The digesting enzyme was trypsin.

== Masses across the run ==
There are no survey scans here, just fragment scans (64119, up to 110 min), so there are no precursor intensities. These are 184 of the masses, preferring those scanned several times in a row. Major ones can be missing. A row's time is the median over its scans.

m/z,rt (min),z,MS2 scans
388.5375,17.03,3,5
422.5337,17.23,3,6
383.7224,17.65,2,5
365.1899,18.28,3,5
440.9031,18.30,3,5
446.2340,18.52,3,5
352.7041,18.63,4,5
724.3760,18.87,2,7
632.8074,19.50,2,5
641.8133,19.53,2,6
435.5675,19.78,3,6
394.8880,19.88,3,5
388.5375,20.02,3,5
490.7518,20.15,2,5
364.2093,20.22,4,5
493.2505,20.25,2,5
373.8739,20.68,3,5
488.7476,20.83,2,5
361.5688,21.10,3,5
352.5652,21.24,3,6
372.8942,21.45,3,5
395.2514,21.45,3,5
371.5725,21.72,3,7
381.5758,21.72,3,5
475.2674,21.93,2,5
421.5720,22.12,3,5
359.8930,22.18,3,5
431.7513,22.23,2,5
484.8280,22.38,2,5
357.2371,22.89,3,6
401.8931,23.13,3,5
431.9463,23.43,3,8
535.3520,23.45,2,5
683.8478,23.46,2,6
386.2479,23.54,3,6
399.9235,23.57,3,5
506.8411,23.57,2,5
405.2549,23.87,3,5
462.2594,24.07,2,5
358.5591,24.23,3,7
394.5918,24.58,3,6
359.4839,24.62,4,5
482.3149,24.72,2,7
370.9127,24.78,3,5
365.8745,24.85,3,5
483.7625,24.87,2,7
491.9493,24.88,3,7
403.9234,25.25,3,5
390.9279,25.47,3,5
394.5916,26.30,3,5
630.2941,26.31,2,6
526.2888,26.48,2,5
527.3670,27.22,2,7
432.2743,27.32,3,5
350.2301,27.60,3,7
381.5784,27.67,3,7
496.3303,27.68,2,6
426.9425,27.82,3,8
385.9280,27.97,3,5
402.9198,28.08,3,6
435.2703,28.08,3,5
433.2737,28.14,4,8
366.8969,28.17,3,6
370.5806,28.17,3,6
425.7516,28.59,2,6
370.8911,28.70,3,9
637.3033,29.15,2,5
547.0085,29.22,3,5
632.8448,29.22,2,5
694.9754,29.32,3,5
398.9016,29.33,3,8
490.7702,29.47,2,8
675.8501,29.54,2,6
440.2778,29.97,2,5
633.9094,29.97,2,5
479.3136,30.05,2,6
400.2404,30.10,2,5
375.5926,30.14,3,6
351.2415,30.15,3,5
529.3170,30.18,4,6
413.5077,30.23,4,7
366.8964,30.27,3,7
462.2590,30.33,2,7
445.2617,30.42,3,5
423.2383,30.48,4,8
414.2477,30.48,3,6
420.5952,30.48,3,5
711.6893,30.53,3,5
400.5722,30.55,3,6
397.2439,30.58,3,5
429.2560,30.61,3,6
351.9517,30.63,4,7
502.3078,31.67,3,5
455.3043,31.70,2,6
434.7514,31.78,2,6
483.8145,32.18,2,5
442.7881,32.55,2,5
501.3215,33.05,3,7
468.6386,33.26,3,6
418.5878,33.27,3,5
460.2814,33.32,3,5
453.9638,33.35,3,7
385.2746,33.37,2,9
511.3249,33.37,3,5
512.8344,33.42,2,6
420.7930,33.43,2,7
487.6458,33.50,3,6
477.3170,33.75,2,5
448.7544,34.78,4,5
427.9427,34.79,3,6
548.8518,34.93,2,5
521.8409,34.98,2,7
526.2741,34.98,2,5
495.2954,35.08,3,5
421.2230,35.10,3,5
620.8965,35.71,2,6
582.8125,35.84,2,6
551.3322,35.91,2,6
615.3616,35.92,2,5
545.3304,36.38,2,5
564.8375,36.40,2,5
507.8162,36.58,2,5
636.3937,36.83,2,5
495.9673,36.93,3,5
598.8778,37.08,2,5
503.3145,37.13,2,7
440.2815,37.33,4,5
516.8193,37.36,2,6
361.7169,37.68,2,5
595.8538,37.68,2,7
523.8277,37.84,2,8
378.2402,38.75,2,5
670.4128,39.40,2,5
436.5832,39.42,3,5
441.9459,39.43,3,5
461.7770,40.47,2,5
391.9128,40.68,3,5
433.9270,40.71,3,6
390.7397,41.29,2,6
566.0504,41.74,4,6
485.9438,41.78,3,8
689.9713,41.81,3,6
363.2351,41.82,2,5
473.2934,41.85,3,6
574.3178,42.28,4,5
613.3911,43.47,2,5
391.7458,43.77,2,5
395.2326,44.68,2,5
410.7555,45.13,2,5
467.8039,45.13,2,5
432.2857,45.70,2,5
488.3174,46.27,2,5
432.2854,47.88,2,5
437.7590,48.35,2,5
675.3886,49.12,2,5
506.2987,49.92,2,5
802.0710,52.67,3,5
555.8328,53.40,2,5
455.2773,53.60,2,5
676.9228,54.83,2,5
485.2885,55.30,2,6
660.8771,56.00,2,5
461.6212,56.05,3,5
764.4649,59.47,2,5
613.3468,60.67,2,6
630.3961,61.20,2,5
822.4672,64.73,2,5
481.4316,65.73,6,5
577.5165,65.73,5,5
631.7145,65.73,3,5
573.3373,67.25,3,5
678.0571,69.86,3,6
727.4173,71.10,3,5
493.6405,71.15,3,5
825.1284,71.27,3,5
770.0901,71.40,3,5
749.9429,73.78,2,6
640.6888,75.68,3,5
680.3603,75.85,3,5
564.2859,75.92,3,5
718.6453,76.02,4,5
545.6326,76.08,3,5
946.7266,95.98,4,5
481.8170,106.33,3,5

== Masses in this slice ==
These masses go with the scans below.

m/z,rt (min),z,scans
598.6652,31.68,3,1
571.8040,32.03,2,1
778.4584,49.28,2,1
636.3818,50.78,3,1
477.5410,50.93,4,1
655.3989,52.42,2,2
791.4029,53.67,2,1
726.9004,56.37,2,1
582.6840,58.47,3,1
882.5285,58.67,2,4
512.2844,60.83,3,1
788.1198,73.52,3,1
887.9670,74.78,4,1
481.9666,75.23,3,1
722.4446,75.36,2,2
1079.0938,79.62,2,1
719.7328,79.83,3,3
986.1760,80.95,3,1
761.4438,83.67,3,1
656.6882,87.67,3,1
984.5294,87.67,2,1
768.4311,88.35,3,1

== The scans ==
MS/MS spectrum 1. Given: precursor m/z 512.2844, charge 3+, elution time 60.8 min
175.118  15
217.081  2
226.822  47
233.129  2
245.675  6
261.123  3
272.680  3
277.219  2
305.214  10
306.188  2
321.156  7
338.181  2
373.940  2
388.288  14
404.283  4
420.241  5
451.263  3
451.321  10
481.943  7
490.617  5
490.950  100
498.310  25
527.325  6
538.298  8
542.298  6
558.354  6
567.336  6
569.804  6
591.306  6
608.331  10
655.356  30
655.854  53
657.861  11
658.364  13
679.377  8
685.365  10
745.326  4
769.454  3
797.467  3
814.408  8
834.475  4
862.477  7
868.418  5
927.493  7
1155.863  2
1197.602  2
Top hit: [TMTpro]-M[Oxidation]RLEFSIYR, probability 90%
Fragment annotation: y1 +R (175.12); y2 +Y (338.18); y3 +I (451.26); y4 +S (538.30); y5 +F (685.37); y6 +E (814.41); y7 +L (927.49); y8++ +R (542.30); y2-NH3 (321.16); prec-CH4SO+++ (490.95); whole tag (305.21)

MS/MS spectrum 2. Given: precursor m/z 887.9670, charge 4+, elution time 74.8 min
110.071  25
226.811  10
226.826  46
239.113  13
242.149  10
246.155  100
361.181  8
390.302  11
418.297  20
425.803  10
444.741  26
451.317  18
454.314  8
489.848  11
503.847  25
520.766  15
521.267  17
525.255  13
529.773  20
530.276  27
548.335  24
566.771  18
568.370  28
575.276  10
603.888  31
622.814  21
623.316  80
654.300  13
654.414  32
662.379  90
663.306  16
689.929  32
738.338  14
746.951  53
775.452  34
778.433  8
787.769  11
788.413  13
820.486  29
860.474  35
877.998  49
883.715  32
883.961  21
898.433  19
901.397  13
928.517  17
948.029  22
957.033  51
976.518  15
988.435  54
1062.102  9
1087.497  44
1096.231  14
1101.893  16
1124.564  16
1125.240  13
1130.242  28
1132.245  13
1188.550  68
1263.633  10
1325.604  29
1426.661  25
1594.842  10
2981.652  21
Top hit: [TMTpro]-IK[TMTpro]GVEATANFDTGPLTHTVSYDYVDAR, probability 99%
Fragment annotation: y2 +AR (246.16); y3 +D (361.18); y5 +YV (623.32); y6 +D (738.34); y7 +Y (901.40); y8 +S (988.44); y9 +V (1087.50); y10 +T (1188.55); y11 +H (1325.60); y11++ (663.31); y12 +T (1426.66); b1 +[TMTpro]-I (418.30); b2++ +K[TMTpro] (425.80); b3++ +G (454.31); b4++ +V (503.85); b5++ +E (568.37); b6++ +A (603.89); b7++ +T (654.41); b8++ +A (689.93); b9++ +N (746.95); b10++ +F (820.49); b11++ +D (878.00); b12++ +T (928.52); b13++ +G (957.03); b15++ +PL (1062.10); b17+++ +TH (787.77); b24++ (1594.84); b25+++ +D (1101.89); y11-H2O++ (654.30); b13-H2O++ (948.03); a1 (390.30); prec-NH3++++ (883.72); int(TH) (239.11); immonium H (110.07); prec-NH3++++ M+1 (883.96)

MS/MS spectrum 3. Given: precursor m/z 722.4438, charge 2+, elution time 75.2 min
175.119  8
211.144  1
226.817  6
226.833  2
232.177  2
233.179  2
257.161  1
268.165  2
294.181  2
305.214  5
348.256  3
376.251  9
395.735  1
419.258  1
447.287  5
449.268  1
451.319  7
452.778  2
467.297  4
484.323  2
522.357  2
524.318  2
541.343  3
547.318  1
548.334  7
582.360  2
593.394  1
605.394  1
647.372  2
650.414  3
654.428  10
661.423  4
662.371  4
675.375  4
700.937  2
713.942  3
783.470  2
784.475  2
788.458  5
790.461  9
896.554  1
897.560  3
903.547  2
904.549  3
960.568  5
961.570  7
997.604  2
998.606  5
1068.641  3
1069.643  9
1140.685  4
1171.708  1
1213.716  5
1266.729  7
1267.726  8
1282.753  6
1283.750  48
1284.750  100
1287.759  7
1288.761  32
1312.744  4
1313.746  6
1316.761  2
Top hit: [TMTpro]-AATIELGPLVR, probability 99%
Fragment annotation: y1 +R (175.12); y4 +PLV (484.32); y5 +G (541.34); y6 +L (654.43); y7 +E (783.47); y8 +I (896.55); y9 +T (997.60); y10 +A (1068.64); b1 +[TMTpro]-A (376.25); b2 +A (447.29); b3 +T (548.33); b4 +I (661.42); b5 +E (790.46); b6 +L (903.55); b7 +G (960.57); y2-NH3 (257.16); y4-NH3 (467.30); y5-NH3 (524.32); a1 (348.26); int(LGP) (268.17); whole tag (305.21)

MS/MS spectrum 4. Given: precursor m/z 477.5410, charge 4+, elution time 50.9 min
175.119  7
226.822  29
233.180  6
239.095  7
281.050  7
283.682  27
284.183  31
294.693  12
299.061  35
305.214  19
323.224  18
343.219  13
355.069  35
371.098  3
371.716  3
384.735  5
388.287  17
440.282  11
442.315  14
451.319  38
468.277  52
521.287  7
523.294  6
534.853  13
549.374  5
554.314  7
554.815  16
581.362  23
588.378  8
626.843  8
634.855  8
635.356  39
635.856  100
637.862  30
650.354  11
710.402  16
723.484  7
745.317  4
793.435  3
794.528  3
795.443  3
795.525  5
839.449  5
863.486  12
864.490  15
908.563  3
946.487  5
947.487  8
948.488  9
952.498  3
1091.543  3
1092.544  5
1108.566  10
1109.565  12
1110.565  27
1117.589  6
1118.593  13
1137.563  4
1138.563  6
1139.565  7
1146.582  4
Top hit: [TMTpro]-YLEENAK[TMTpro]K[TMTpro], probability 99%
Fragment annotation: y1 +K[TMTpro] (451.32); y2++ +K[TMTpro] (442.32); y4++ +NA (534.85); b1 +[TMTpro]-Y (468.28); b2 +L (581.36); b3 +E (710.40); b4 +E (839.45); a1 (440.28); whole tag (305.21)

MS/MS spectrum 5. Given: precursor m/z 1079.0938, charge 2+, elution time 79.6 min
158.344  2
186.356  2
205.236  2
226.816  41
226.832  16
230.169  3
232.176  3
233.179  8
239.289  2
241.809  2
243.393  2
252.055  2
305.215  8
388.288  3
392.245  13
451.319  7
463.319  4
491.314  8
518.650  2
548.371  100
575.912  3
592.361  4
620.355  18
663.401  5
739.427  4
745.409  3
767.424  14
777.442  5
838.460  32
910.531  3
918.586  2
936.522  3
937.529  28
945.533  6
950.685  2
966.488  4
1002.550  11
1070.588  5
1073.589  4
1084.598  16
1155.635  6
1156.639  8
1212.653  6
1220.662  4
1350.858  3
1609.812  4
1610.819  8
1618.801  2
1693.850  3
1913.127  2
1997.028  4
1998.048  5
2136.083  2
Top hit: [TMTpro]-SVEFAVFAGPANDPK[TMTpro], probability 99%
Fragment annotation: y1 +K[TMTpro] (451.32); y2 +P (548.37); y3 +D (663.40); y4 +N (777.44); y6 +PA (945.53); y7 +G (1002.55); y8 +A (1073.59); y9 +F (1220.66); b1 +[TMTpro]-S (392.25); b2 +V (491.31); b3 +E (620.36); b4 +F (767.42); b5 +A (838.46); b6 +V (937.53); b7 +F (1084.60); b8 +A (1155.64); b9 +G (1212.65); b13 (1609.81); a2 (463.32); a3 (592.36); a4 (739.43); prec-NH3++ (1070.59); whole tag (305.22); b13 M+1 (1610.82)

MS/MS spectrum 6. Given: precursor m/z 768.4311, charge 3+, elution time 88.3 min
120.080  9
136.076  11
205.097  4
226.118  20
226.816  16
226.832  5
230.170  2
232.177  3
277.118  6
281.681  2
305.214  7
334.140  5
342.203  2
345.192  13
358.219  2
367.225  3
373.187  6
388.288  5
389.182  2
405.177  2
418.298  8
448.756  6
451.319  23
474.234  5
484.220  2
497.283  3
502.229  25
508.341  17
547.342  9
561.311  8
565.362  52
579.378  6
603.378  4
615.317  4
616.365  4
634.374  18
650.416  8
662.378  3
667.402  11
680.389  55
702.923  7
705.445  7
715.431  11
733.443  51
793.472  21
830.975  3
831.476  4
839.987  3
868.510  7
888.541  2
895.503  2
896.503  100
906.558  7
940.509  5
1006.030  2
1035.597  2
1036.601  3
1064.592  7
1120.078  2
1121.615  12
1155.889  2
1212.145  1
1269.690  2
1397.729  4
Top hit: [TMTpro]-LESVYPAGFELLDGGK[TMTpro], probability 99%
Fragment annotation: y1 +K[TMTpro] (451.32); y2 +G (508.34); y3 +G (565.36); y4 +D (680.39); y5 +L (793.47); y6 +L (906.56); y7 +E (1035.60); b1 +[TMTpro]-L (418.30); b2 +E (547.34); b3 +S (634.37); b4 +V (733.44); b5 +Y (896.50); b7 +PA (1064.59); b8 +G (1121.62); b10 +FE (1397.73); y4-H2O (662.38); y6-H2O (888.54); b3-H2O (616.37); b4-H2O (715.43); a4 (705.45); a5 (868.51); a7 (1036.60); int(GF) (205.10); int(PAG) (226.12); int(FE) (277.12); int(GFE) (334.14); int(LLD) (342.20); int(PAGF) (373.19); int(YPAG) (389.18); int(AGFE) (405.18); int(PAGFE) (502.23); int(PAGFEL) (615.32); immonium F (120.08); immonium Y (136.08); whole tag (305.21)

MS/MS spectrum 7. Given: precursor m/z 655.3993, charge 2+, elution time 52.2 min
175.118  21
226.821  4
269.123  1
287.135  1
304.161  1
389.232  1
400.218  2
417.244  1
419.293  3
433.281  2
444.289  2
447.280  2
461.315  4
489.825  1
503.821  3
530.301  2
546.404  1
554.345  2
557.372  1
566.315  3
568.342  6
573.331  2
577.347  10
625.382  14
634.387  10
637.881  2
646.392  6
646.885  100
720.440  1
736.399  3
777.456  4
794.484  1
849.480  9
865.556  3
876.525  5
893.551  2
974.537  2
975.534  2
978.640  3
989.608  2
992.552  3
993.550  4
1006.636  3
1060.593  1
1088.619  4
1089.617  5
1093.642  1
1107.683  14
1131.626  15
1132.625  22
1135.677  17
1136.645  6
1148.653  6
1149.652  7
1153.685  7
Top hit: [TMTpro]-RIYGVLER, probability 99%
Fragment annotation: y1 +R (175.12); y2 +E (304.16); y3 +L (417.24); y5 +GV (573.33); y6 +Y (736.40); y7 +I (849.48); b1 +[TMTpro]-R (461.32); b4 +IYG (794.48); b5 +V (893.55); b5++ (447.28); b6 +L (1006.64); b6++ (503.82); b7 +E (1135.68); b7++ (568.34); y2-NH3 (287.14); y3-NH3 (400.22); b2-NH3 (557.37); b3-NH3 (720.44); b4-NH3 (777.46); b4-NH3++ (389.23); b5-NH3 (876.53); b6-NH3 (989.61); a2 (546.40); a5 (865.56); a6 (978.64); a7 (1107.68); prec-H2O++ (646.39); prec-NH3++ (646.89)

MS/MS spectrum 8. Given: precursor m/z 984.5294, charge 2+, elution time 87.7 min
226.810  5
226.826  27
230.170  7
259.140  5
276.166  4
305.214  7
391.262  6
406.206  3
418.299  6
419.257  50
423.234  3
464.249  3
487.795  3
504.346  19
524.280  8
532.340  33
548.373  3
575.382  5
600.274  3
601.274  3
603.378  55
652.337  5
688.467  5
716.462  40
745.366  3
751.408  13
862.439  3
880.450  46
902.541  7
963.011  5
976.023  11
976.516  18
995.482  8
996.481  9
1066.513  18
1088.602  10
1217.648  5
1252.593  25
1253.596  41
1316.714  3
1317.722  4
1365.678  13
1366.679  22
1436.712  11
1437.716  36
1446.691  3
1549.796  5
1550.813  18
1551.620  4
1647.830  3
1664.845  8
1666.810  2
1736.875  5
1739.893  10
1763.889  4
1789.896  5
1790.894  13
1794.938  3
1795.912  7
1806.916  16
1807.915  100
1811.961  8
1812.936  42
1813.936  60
Top hit: [TMTpro]-NIAIWADEVQTFTR, probability 99%
Fragment annotation: y2 +TR (276.17); y3 +F (423.23); y4 +T (524.28); y5 +Q (652.34); y6 +V (751.41); y7 +E (880.45); y8 +D (995.48); y9 +A (1066.51); y10 +W (1252.59); y11 +I (1365.68); y12 +A (1436.71); y13 +I (1549.80); b1 +[TMTpro]-N (419.26); b2 +I (532.34); b3 +A (603.38); b4 +I (716.46); b5 +W (902.54); b7 +AD (1088.60); b8 +E (1217.65); b9 +V (1316.71); y2-NH3 (259.14); y3-NH3 (406.21); y7-H2O (862.44); a1 (391.26); a2 (504.35); a3 (575.38); a4 (688.47); prec-NH3++ (976.02); whole tag (305.21); prec-NH3++ M+1 (976.52); y8 M+1 (996.48); b9 M+1 (1317.72)

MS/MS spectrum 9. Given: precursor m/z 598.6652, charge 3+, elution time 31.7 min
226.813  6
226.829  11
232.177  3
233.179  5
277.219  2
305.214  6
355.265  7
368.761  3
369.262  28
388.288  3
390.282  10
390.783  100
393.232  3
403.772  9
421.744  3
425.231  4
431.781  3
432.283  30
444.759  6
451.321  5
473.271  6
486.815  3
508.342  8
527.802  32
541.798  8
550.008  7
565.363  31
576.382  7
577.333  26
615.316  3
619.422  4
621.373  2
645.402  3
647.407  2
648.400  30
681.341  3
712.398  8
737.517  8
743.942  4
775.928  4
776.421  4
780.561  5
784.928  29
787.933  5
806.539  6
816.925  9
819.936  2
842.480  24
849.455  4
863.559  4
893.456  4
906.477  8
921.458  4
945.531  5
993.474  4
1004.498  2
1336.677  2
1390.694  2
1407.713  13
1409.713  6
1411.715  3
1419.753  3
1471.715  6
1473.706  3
Top hit: [TMTpro]-K[TMTpro]C[Trioxidation]GHM[Oxidation]GGK[TMTpro], probability 90%
Fragment annotation: y1 +K[TMTpro] (451.32); y2 +G (508.34); y3 +G (565.36); y4 +M[Oxidation] (712.40); y5 +H (849.46); y5++ (425.23); y6 +G (906.48); b1 +[TMTpro]-K[TMTpro] (737.52); b1++ (369.26); b2++ +C[Trioxidation] (444.76); b3 +G (945.53); b3++ (473.27); b4++ +H (541.80); b5++ +M[Oxidation] (615.32); y4-CH4SO (648.40); y5-CH4SO++ (393.23); y6-CH4SO (842.48); y7-CH4SO (993.47); prec-CH4SO+++ (577.33); whole tag (305.21)

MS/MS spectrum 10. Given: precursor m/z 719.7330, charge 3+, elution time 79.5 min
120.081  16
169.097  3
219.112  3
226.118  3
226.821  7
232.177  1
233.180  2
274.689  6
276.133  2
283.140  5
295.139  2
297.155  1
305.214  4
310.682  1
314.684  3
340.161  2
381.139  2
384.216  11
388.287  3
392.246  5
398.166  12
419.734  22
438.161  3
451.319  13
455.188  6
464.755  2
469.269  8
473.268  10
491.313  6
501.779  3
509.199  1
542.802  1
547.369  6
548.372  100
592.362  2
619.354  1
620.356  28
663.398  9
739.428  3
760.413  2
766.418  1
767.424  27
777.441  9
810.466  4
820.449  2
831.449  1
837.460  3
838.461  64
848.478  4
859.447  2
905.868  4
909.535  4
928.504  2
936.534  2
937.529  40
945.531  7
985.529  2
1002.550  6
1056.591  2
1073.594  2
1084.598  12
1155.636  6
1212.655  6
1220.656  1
Same neutral mass as scan 5, at another charge and at about the same time. Shared peaks include that scan's y1, y2, y3, y4, y6, y7, y8 and y9.
Top hit: [TMTpro]-SVEFAVFAGPANDPK[TMTpro], probability 99%
Fragment annotation: y1 +K[TMTpro] (451.32); y2 +P (548.37); y2++ (274.69); y3 +D (663.40); y4 +N (777.44); y5 +A (848.48); y6 +P (945.53); y6++ (473.27); y7 +G (1002.55); y7++ (501.78); y8 +A (1073.59); y9 +F (1220.66); b1 +[TMTpro]-S (392.25); b2 +V (491.31); b3 +E (620.36); b4 +F (767.42); b5 +A (838.46); b6 +V (937.53); b7 +F (1084.60); b8 +A (1155.64); b9 +G (1212.66); y4-NH3 (760.41); y5-NH3 (831.45); y6-NH3 (928.50); y6-NH3++ (464.76); y7-NH3 (985.53); b5-H2O (820.45); a3 (592.36); a4 (739.43); a5 (810.47); a6 (909.54); int(PA) (169.10); int(FA) (219.11); int(AGP) (226.12); int(FAG) (276.13); int(PAN) (283.14); int(AGPA) (297.16); int(GPAN) (340.16); int(PAND) (398.17); immonium F (120.08); whole tag (305.21)

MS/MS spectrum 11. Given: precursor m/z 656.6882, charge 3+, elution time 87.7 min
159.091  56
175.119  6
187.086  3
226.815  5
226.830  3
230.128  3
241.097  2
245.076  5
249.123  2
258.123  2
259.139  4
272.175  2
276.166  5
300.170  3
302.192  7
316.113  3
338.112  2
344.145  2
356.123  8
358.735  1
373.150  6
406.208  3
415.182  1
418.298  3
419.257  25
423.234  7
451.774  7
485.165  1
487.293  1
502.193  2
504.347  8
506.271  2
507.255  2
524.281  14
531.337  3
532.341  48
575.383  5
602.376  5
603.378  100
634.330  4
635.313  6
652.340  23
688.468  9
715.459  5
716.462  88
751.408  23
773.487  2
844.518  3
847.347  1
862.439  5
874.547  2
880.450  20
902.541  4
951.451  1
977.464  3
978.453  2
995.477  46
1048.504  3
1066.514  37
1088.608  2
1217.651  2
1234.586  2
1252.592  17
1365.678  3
Same neutral mass as scan 8, at another charge and at about the same time. The peaks in common include that scan's y4, y5, y6, y7, y8, y9, y10 and y11.
Top hit: [TMTpro]-NIAIWADEVQTFTR, probability 99%
Fragment annotation: y1 +R (175.12); y2 +T (276.17); y3 +F (423.23); y4 +T (524.28); y5 +Q (652.34); y6 +V (751.41); y7 +E (880.45); y8 +D (995.48); y9 +A (1066.51); y10 +W (1252.59); y11 +I (1365.68); b1 +[TMTpro]-N (419.26); b2 +I (532.34); b3 +A (603.38); b4 +I (716.46); b5 +W (902.54); b7 +AD (1088.61); b8 +E (1217.65); y2-NH3 (259.14); y3-NH3 (406.21); y4-H2O (506.27); y4-NH3 (507.26); y5-H2O (634.33); y5-NH3 (635.31); y7-H2O (862.44); y8-H2O (977.46); y8-NH3 (978.45); y9-H2O (1048.50); y10-H2O (1234.59); a2 (504.35); a3 (575.38); a4 (688.47); a5 (874.55); int(WA-CO) (230.13); int(DE) (245.08); int(TF) (249.12); int(WA) (258.12); int(IW-CO) (272.18); int(IW) (300.17); int(ADE) (316.11); int(DEV) (344.15); int(WAD) (373.15); int(ADEV) (415.18); int(WADE) (502.19); immonium W (159.09)

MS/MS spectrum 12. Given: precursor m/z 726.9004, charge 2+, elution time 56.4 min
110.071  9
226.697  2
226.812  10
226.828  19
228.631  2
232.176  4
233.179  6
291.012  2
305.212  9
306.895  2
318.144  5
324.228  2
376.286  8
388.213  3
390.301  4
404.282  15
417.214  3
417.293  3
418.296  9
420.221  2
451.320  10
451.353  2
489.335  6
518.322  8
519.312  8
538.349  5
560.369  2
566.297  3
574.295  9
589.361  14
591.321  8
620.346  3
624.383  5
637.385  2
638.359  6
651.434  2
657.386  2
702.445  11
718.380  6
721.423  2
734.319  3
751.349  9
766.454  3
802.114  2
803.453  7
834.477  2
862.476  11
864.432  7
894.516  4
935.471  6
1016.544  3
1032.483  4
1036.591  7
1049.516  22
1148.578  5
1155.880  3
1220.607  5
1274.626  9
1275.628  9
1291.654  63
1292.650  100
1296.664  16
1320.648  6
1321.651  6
Top hit: [TMTpro]-VNAIC[Carbamidomethyl]PGYVR, probability 99%
Fragment annotation: y5 (591.32); y6 +C[Carbamidomethyl] (751.35); y7 +I (864.43); y8 +A (935.47); y9 +N (1049.52); b1 +[TMTpro]-V (404.28); b2 +N (518.32); b3 +A (589.36); b4 +I (702.45); b5 +C[Carbamidomethyl] (862.48); b7 +PG (1016.54); y3-NH3 (420.22); y5-NH3 (574.30); y6-NH3 (734.32); y9-NH3 (1032.48); a1 (376.29); a5 (834.48); prec-NH3++ (718.38); int(PGY) (318.14); whole tag (305.21)
Likely also present: [TMTpro]-IAAGADISK[TMTpro]/2 at m/z 727.45, with y1 (451.32); b2 (489.34); y2 (538.35); b3 (560.37); y3 (651.43); y4 (766.45); b6 (803.45); y6 (894.52); y8 (1036.59)

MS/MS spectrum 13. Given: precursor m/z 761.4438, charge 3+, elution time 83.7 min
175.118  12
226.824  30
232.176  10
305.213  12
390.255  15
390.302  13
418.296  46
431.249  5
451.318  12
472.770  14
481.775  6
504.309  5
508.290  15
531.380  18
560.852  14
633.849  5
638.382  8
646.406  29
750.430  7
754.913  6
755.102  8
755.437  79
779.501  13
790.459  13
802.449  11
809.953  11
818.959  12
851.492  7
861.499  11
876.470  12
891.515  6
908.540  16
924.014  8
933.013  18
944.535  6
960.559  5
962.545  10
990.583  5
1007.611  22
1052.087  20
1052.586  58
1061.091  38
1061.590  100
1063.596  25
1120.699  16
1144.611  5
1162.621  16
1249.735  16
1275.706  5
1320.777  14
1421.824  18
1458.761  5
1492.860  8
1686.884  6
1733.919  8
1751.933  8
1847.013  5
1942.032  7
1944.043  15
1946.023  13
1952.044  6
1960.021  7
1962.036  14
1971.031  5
Top hit: [TMTpro]-LIDQSTAEIVETAK[TMTpro]R, probability 99%
Fragment annotation: y1 +R (175.12); y4 +TAK[TMTpro] (779.50); y4++ (390.26); y5 +E (908.54); y6 +V (1007.61); y6++ (504.31); y7 +I (1120.70); y7++ (560.85); y8 +E (1249.74); y9 +A (1320.78); y10 +T (1421.82); y12++ +QS (818.96); y13 +D (1751.93); y13++ (876.47); y14++ +I (933.01); b1 +[TMTpro]-L (418.30); b2 +I (531.38); b3 +D (646.41); b5 +QS (861.50); b6 +T (962.55); b8 +AE (1162.62); b9 +I (1275.71); y5-NH3 (891.52); y6-NH3 (990.58); y12-H2O++ (809.95); y13-H2O (1733.92); y14-H2O (1847.01); y14-H2O++ (924.01); b6-H2O (944.54); b8-H2O (1144.61); a1 (390.30); prec-H2O+++ (755.44); whole tag (305.21)

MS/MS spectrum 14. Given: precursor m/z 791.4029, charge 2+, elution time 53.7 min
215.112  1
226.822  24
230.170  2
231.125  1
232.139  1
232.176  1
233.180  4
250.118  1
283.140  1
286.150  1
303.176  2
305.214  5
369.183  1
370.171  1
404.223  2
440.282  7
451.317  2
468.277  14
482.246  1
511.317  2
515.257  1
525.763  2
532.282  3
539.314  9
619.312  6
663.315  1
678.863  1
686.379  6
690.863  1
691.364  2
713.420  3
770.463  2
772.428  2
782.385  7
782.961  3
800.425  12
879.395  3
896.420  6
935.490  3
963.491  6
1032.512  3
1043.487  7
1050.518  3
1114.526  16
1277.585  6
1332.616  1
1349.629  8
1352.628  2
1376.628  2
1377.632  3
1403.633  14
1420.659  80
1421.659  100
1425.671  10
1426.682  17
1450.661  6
Top hit: [TMTpro]-YAFNYSQTAGR, probability 99%
Fragment annotation: y2 +GR (232.14); y3 +A (303.18); y4 +T (404.22); y5 +Q (532.28); y6 +S (619.31); y7 +Y (782.39); y8 +N (896.42); y9 +F (1043.49); y10 +A (1114.53); b1 +[TMTpro]-Y (468.28); b2 +A (539.31); b3 +F (686.38); b4 +N (800.43); b5 +Y (963.49); b6 +S (1050.52); y2-NH3 (215.11); y3-NH3 (286.15); y5-NH3 (515.26); y8-NH3 (879.40); b6-H2O (1032.51); a1 (440.28); a2 (511.32); a4 (772.43); a5 (935.49); whole tag (305.21)

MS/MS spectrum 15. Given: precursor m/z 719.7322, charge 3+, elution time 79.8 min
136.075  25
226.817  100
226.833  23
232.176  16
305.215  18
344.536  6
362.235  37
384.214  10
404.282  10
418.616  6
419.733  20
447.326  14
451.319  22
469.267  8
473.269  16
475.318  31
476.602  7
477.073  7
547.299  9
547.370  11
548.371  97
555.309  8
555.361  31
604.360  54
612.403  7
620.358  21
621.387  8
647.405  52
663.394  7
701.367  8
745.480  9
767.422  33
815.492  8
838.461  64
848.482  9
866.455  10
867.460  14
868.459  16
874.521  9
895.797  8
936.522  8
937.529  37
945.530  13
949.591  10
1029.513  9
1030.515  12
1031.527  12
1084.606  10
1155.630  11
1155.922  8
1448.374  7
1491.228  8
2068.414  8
The same neutral mass as scan 5, at another charge and at about the same time. Recurring here: that scan's b5, b6, b7, b8, y1, y2, y3 and y6.
Top hit: [TMTpro]-SVEFAVFAGPANDPK[TMTpro], probability 98%
Fragment annotation: y1 +K[TMTpro] (451.32); y2 +P (548.37); y3 +D (663.39); y5 +AN (848.48); y6 +P (945.53); y6++ (473.27); b3 +[TMTpro]-SVE (620.36); b4 +F (767.42); b5 +A (838.46); b6 +V (937.53); b7 +F (1084.61); b8 +A (1155.63); whole tag (305.22)

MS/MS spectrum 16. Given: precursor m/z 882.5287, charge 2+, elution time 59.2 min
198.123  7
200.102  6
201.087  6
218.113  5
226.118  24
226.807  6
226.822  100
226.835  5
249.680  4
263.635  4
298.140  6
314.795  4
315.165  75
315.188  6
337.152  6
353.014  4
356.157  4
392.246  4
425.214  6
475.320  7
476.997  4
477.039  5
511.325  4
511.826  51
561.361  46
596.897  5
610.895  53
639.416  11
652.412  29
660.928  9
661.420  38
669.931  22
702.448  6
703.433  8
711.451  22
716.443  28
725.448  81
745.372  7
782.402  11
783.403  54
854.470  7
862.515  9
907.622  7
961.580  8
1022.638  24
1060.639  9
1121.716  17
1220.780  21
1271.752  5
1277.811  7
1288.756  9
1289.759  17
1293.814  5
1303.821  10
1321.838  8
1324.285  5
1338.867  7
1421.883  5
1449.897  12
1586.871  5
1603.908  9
Top hit: [TMTpro]-GIK[TMTpro]DVVTQPQA, probability 99%
Fragment annotation: y2 +QA (218.11); y3 +P (315.17); b2 +[TMTpro]-GI (475.32); b3 +K[TMTpro] (907.62); b4 +D (1022.64); b5 +V (1121.72); b5++ (561.36); b6 +V (1220.78); b6++ (610.90); b7 +T (1321.84); b7++ (661.42); b8 +Q (1449.90); b8++ (725.45); y2-H2O (200.10); y2-NH3 (201.09); y3-NH3 (298.14); y4-H2O (425.21); b7-H2O (1303.82); b7-H2O++ (652.41); b8-H2O++ (716.44); int(QP-CO) (198.12); int(QP) (226.12)

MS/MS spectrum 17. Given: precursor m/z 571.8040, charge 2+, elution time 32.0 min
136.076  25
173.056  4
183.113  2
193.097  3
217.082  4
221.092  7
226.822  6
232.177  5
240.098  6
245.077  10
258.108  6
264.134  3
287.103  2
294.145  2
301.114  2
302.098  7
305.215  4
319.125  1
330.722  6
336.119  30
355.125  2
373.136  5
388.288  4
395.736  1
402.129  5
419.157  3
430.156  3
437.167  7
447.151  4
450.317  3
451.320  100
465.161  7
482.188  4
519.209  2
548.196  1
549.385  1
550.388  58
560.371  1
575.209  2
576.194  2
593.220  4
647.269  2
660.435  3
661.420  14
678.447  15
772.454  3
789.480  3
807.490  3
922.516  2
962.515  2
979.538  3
Top hit: YGDEQVK[TMTpro], probability 99%
Fragment annotation: y1 +K[TMTpro] (451.32); y2 +V (550.39); y3 +Q (678.45); y4 +E (807.49); y5 +D (922.52); y6 +G (979.54); b2 +YG (221.09); b3 +D (336.12); b4 +E (465.16); b5 +Q (593.22); y3-H2O (660.44); y3-NH3 (661.42); y4-H2O (789.48); y4-NH3++ (395.74); y6-NH3 (962.52); b4-H2O (447.15); b5-H2O (575.21); b5-NH3 (576.19); a2 (193.10); a4 (437.17); int(GD) (173.06); int(DE-CO) (217.08); int(EQ-H2O) (240.10); int(DE) (245.08); int(EQ) (258.11); int(GDE) (302.10); int(DEQ-H2O) (355.13); int(DEQ) (373.14); int(GDEQ) (430.16); immonium Y (136.08); whole tag (305.22)

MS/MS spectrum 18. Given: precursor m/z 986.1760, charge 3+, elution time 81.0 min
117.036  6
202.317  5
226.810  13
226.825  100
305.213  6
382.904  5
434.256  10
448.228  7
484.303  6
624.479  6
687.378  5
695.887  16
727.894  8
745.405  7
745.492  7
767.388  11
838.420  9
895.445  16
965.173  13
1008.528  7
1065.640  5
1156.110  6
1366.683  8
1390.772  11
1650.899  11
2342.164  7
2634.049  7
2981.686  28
Top hit: [TMTpro]-EFDAAGISFPYPQM[Oxidation]DVNFK[TMTpro]R, probability 90%
Fragment annotation: y5++ (484.30); y9++ (727.89); b1 +[TMTpro]-E (434.26); b4 +FDA (767.39); b5 +A (838.42); b6 +G (895.45); b7 +I (1008.53); y9-CH4SO (1390.77); y9-CH4SO++ (695.89); whole tag (305.21)

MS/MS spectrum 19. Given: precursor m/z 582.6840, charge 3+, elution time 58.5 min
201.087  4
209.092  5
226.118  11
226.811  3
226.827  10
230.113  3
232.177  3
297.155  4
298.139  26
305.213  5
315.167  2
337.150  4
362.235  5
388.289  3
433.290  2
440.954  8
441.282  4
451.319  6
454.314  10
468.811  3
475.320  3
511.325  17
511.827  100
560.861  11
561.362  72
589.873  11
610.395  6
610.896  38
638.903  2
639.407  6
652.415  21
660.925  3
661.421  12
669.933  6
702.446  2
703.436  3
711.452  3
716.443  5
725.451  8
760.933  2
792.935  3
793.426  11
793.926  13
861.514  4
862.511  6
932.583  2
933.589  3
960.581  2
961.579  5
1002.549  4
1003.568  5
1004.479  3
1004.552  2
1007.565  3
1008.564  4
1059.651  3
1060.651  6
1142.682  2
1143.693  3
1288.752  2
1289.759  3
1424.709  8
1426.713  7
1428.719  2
Top hit: no peptide assigned

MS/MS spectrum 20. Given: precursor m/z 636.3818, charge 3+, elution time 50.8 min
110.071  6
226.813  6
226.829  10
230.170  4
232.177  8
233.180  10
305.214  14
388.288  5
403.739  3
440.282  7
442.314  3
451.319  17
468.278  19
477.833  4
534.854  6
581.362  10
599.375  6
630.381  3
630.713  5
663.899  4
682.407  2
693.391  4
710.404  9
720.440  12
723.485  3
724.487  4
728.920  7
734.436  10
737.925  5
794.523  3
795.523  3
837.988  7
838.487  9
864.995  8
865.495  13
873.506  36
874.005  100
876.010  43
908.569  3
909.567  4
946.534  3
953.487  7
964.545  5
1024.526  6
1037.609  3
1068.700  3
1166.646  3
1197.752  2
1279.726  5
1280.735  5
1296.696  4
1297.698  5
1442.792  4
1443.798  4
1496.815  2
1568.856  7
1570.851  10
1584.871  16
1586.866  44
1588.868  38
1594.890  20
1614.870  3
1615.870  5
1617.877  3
The same neutral mass as scan 4, in a different charge state and at about the same time. Recurring here: that scan's b1, b2, b3, y1, y2++ and y4++.
Top hit: [TMTpro]-YLEENAK[TMTpro]K[TMTpro], probability 90%
Fragment annotation: y1 +K[TMTpro] (451.32); y2++ +K[TMTpro] (442.31); y3++ +A (477.83); y4 +N (1068.70); y4++ (534.85); y5 +E (1197.75); y5++ (599.38); y6++ +E (663.90); y7++ +L (720.44); b1 +[TMTpro]-Y (468.28); b2 +L (581.36); b3 +E (710.40); b5 +EN (953.49); b6 +A (1024.53); b7++ +K[TMTpro] (728.92); a1 (440.28); a3 (682.41); prec-H2O+++ (630.38); prec-NH3+++ (630.71); whole tag (305.21)

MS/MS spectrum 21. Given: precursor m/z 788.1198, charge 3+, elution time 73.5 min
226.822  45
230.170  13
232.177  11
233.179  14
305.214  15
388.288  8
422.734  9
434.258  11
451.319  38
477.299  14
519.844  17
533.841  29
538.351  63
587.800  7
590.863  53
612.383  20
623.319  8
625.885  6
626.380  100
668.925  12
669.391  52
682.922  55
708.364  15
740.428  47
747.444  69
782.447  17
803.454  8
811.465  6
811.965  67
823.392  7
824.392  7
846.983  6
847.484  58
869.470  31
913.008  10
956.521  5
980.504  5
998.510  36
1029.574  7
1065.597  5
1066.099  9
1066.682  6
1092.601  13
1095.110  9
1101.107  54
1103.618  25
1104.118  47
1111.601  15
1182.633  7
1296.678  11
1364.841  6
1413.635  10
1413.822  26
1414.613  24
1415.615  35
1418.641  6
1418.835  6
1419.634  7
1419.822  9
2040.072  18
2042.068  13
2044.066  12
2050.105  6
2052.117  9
Top hit: [TMTpro]-EK[TMTpro]SINALEEAMSK[TMTpro], probability 99%
Fragment annotation: y1 +K[TMTpro] (451.32); y2 +S (538.35); y3 +M (669.39); y4 +A (740.43); y5 +E (869.47); y6 +E (998.51); y7 +L (1111.60); y8 +A (1182.63); y9 +N (1296.68); b1 +[TMTpro]-E (434.26); b3++ +K[TMTpro]S (477.30); b4 +I (1066.68); b4++ (533.84); b5++ +N (590.86); b6++ +A (626.38); b7 +L (1364.84); b7++ (682.92); b8++ +E (747.44); b9++ +E (811.97); b10++ +A (847.48); b11++ +M (913.01); b12++ +S (956.52); y6-H2O (980.50); b9-NH3++ (803.45); prec-NH3+++ (782.45); whole tag (305.21)

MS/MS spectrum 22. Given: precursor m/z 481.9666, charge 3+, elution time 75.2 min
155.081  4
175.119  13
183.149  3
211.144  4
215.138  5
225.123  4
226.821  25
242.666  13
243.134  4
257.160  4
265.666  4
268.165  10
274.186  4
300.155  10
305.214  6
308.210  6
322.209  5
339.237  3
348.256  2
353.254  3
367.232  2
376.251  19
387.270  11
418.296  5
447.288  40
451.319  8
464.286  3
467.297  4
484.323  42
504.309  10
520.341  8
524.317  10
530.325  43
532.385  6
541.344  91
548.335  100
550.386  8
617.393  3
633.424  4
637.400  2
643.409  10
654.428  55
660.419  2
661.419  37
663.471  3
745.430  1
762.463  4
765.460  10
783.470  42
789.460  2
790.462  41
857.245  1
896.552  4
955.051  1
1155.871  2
The same neutral mass as scan 3, in a different charge state and at about the same time. Recurring here: that scan's b4, b5, y1, y4, y5, y6, y7 and y8.
Top hit: [TMTpro]-AATIELGPLVR, probability 99%
Fragment annotation: y1 +R (175.12); y2 +V (274.19); y3 +L (387.27); y4 +P (484.32); y4++ (242.67); y5 +G (541.34); y6 +L (654.43); y7 +E (783.47); y8 +I (896.55); b1 +[TMTpro]-A (376.25); b2 +A (447.29); b3 +T (548.34); b4 +I (661.42); b5 +E (790.46); y2-NH3 (257.16); y4-NH3 (467.30); y5-NH3 (524.32); y6-NH3 (637.40); y7-H2O (765.46); b3-H2O (530.33); b4-H2O (643.41); a1 (348.26); a3 (520.34); a4 (633.42); a5 (762.46); int(GP) (155.08); int(PL-CO) (183.15); int(PL) (211.14); int(TI) (215.14); int(IE-H2O) (225.12); int(IE) (243.13); int(LGP) (268.17); int(ELG) (300.16); int(GPLV) (367.23); whole tag (305.21)

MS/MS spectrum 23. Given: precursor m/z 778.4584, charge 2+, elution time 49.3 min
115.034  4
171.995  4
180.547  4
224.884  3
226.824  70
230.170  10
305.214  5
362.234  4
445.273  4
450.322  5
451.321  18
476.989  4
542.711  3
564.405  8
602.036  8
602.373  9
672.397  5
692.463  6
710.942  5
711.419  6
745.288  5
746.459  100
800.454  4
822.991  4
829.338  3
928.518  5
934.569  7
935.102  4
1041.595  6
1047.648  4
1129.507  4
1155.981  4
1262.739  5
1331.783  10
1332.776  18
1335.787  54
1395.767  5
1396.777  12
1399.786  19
Top hit: [TMTpro]-GM[Oxidation]LNQQLK[TMTpro], probability 90%
Fragment annotation: y1 +K[TMTpro] (451.32); y2 +L (564.41); y3 +Q (692.46); y5 +NQ (934.57); y6 +L (1047.65); b1 +[TMTpro]-G (362.23); b2-CH4SO (445.27); b4-CH4SO (672.40); b5-CH4SO (800.45); b6-CH4SO (928.52); prec-CH4SO++ (746.46); whole tag (305.21)

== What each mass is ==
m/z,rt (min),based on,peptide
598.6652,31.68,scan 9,[TMTpro]-K[TMTpro]C[Trioxidation]GHM[Oxidation]GGK[TMTpro]
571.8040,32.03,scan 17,YGDEQVK[TMTpro]
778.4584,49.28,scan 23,[TMTpro]-GM[Oxidation]LNQQLK[TMTpro]
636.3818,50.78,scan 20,[TMTpro]-YLEENAK[TMTpro]K[TMTpro]
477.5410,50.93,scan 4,[TMTpro]-YLEENAK[TMTpro]K[TMTpro]
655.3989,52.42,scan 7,[TMTpro]-RIYGVLER
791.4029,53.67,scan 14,[TMTpro]-YAFNYSQTAGR
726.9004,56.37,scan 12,[TMTpro]-VNAIC[Carbamidomethyl]PGYVR
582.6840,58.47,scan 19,unknown
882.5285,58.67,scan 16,[TMTpro]-GIK[TMTpro]DVVTQPQA
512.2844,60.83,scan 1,[TMTpro]-M[Oxidation]RLEFSIYR
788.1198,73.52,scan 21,[TMTpro]-EK[TMTpro]SINALEEAMSK[TMTpro]
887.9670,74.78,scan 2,[TMTpro]-IK[TMTpro]GVEATANFDTGPLTHTVSYDYVDAR
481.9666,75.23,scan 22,[TMTpro]-AATIELGPLVR
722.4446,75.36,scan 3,[TMTpro]-AATIELGPLVR
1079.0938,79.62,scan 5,[TMTpro]-SVEFAVFAGPANDPK[TMTpro]
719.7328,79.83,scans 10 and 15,[TMTpro]-SVEFAVFAGPANDPK[TMTpro]
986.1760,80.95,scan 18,[TMTpro]-EFDAAGISFPYPQM[Oxidation]DVNFK[TMTpro]R
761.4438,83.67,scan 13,[TMTpro]-LIDQSTAEIVETAK[TMTpro]R
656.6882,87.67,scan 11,[TMTpro]-NIAIWADEVQTFTR
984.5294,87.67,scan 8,[TMTpro]-NIAIWADEVQTFTR
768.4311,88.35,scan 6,[TMTpro]-LESVYPAGFELLDGGK[TMTpro]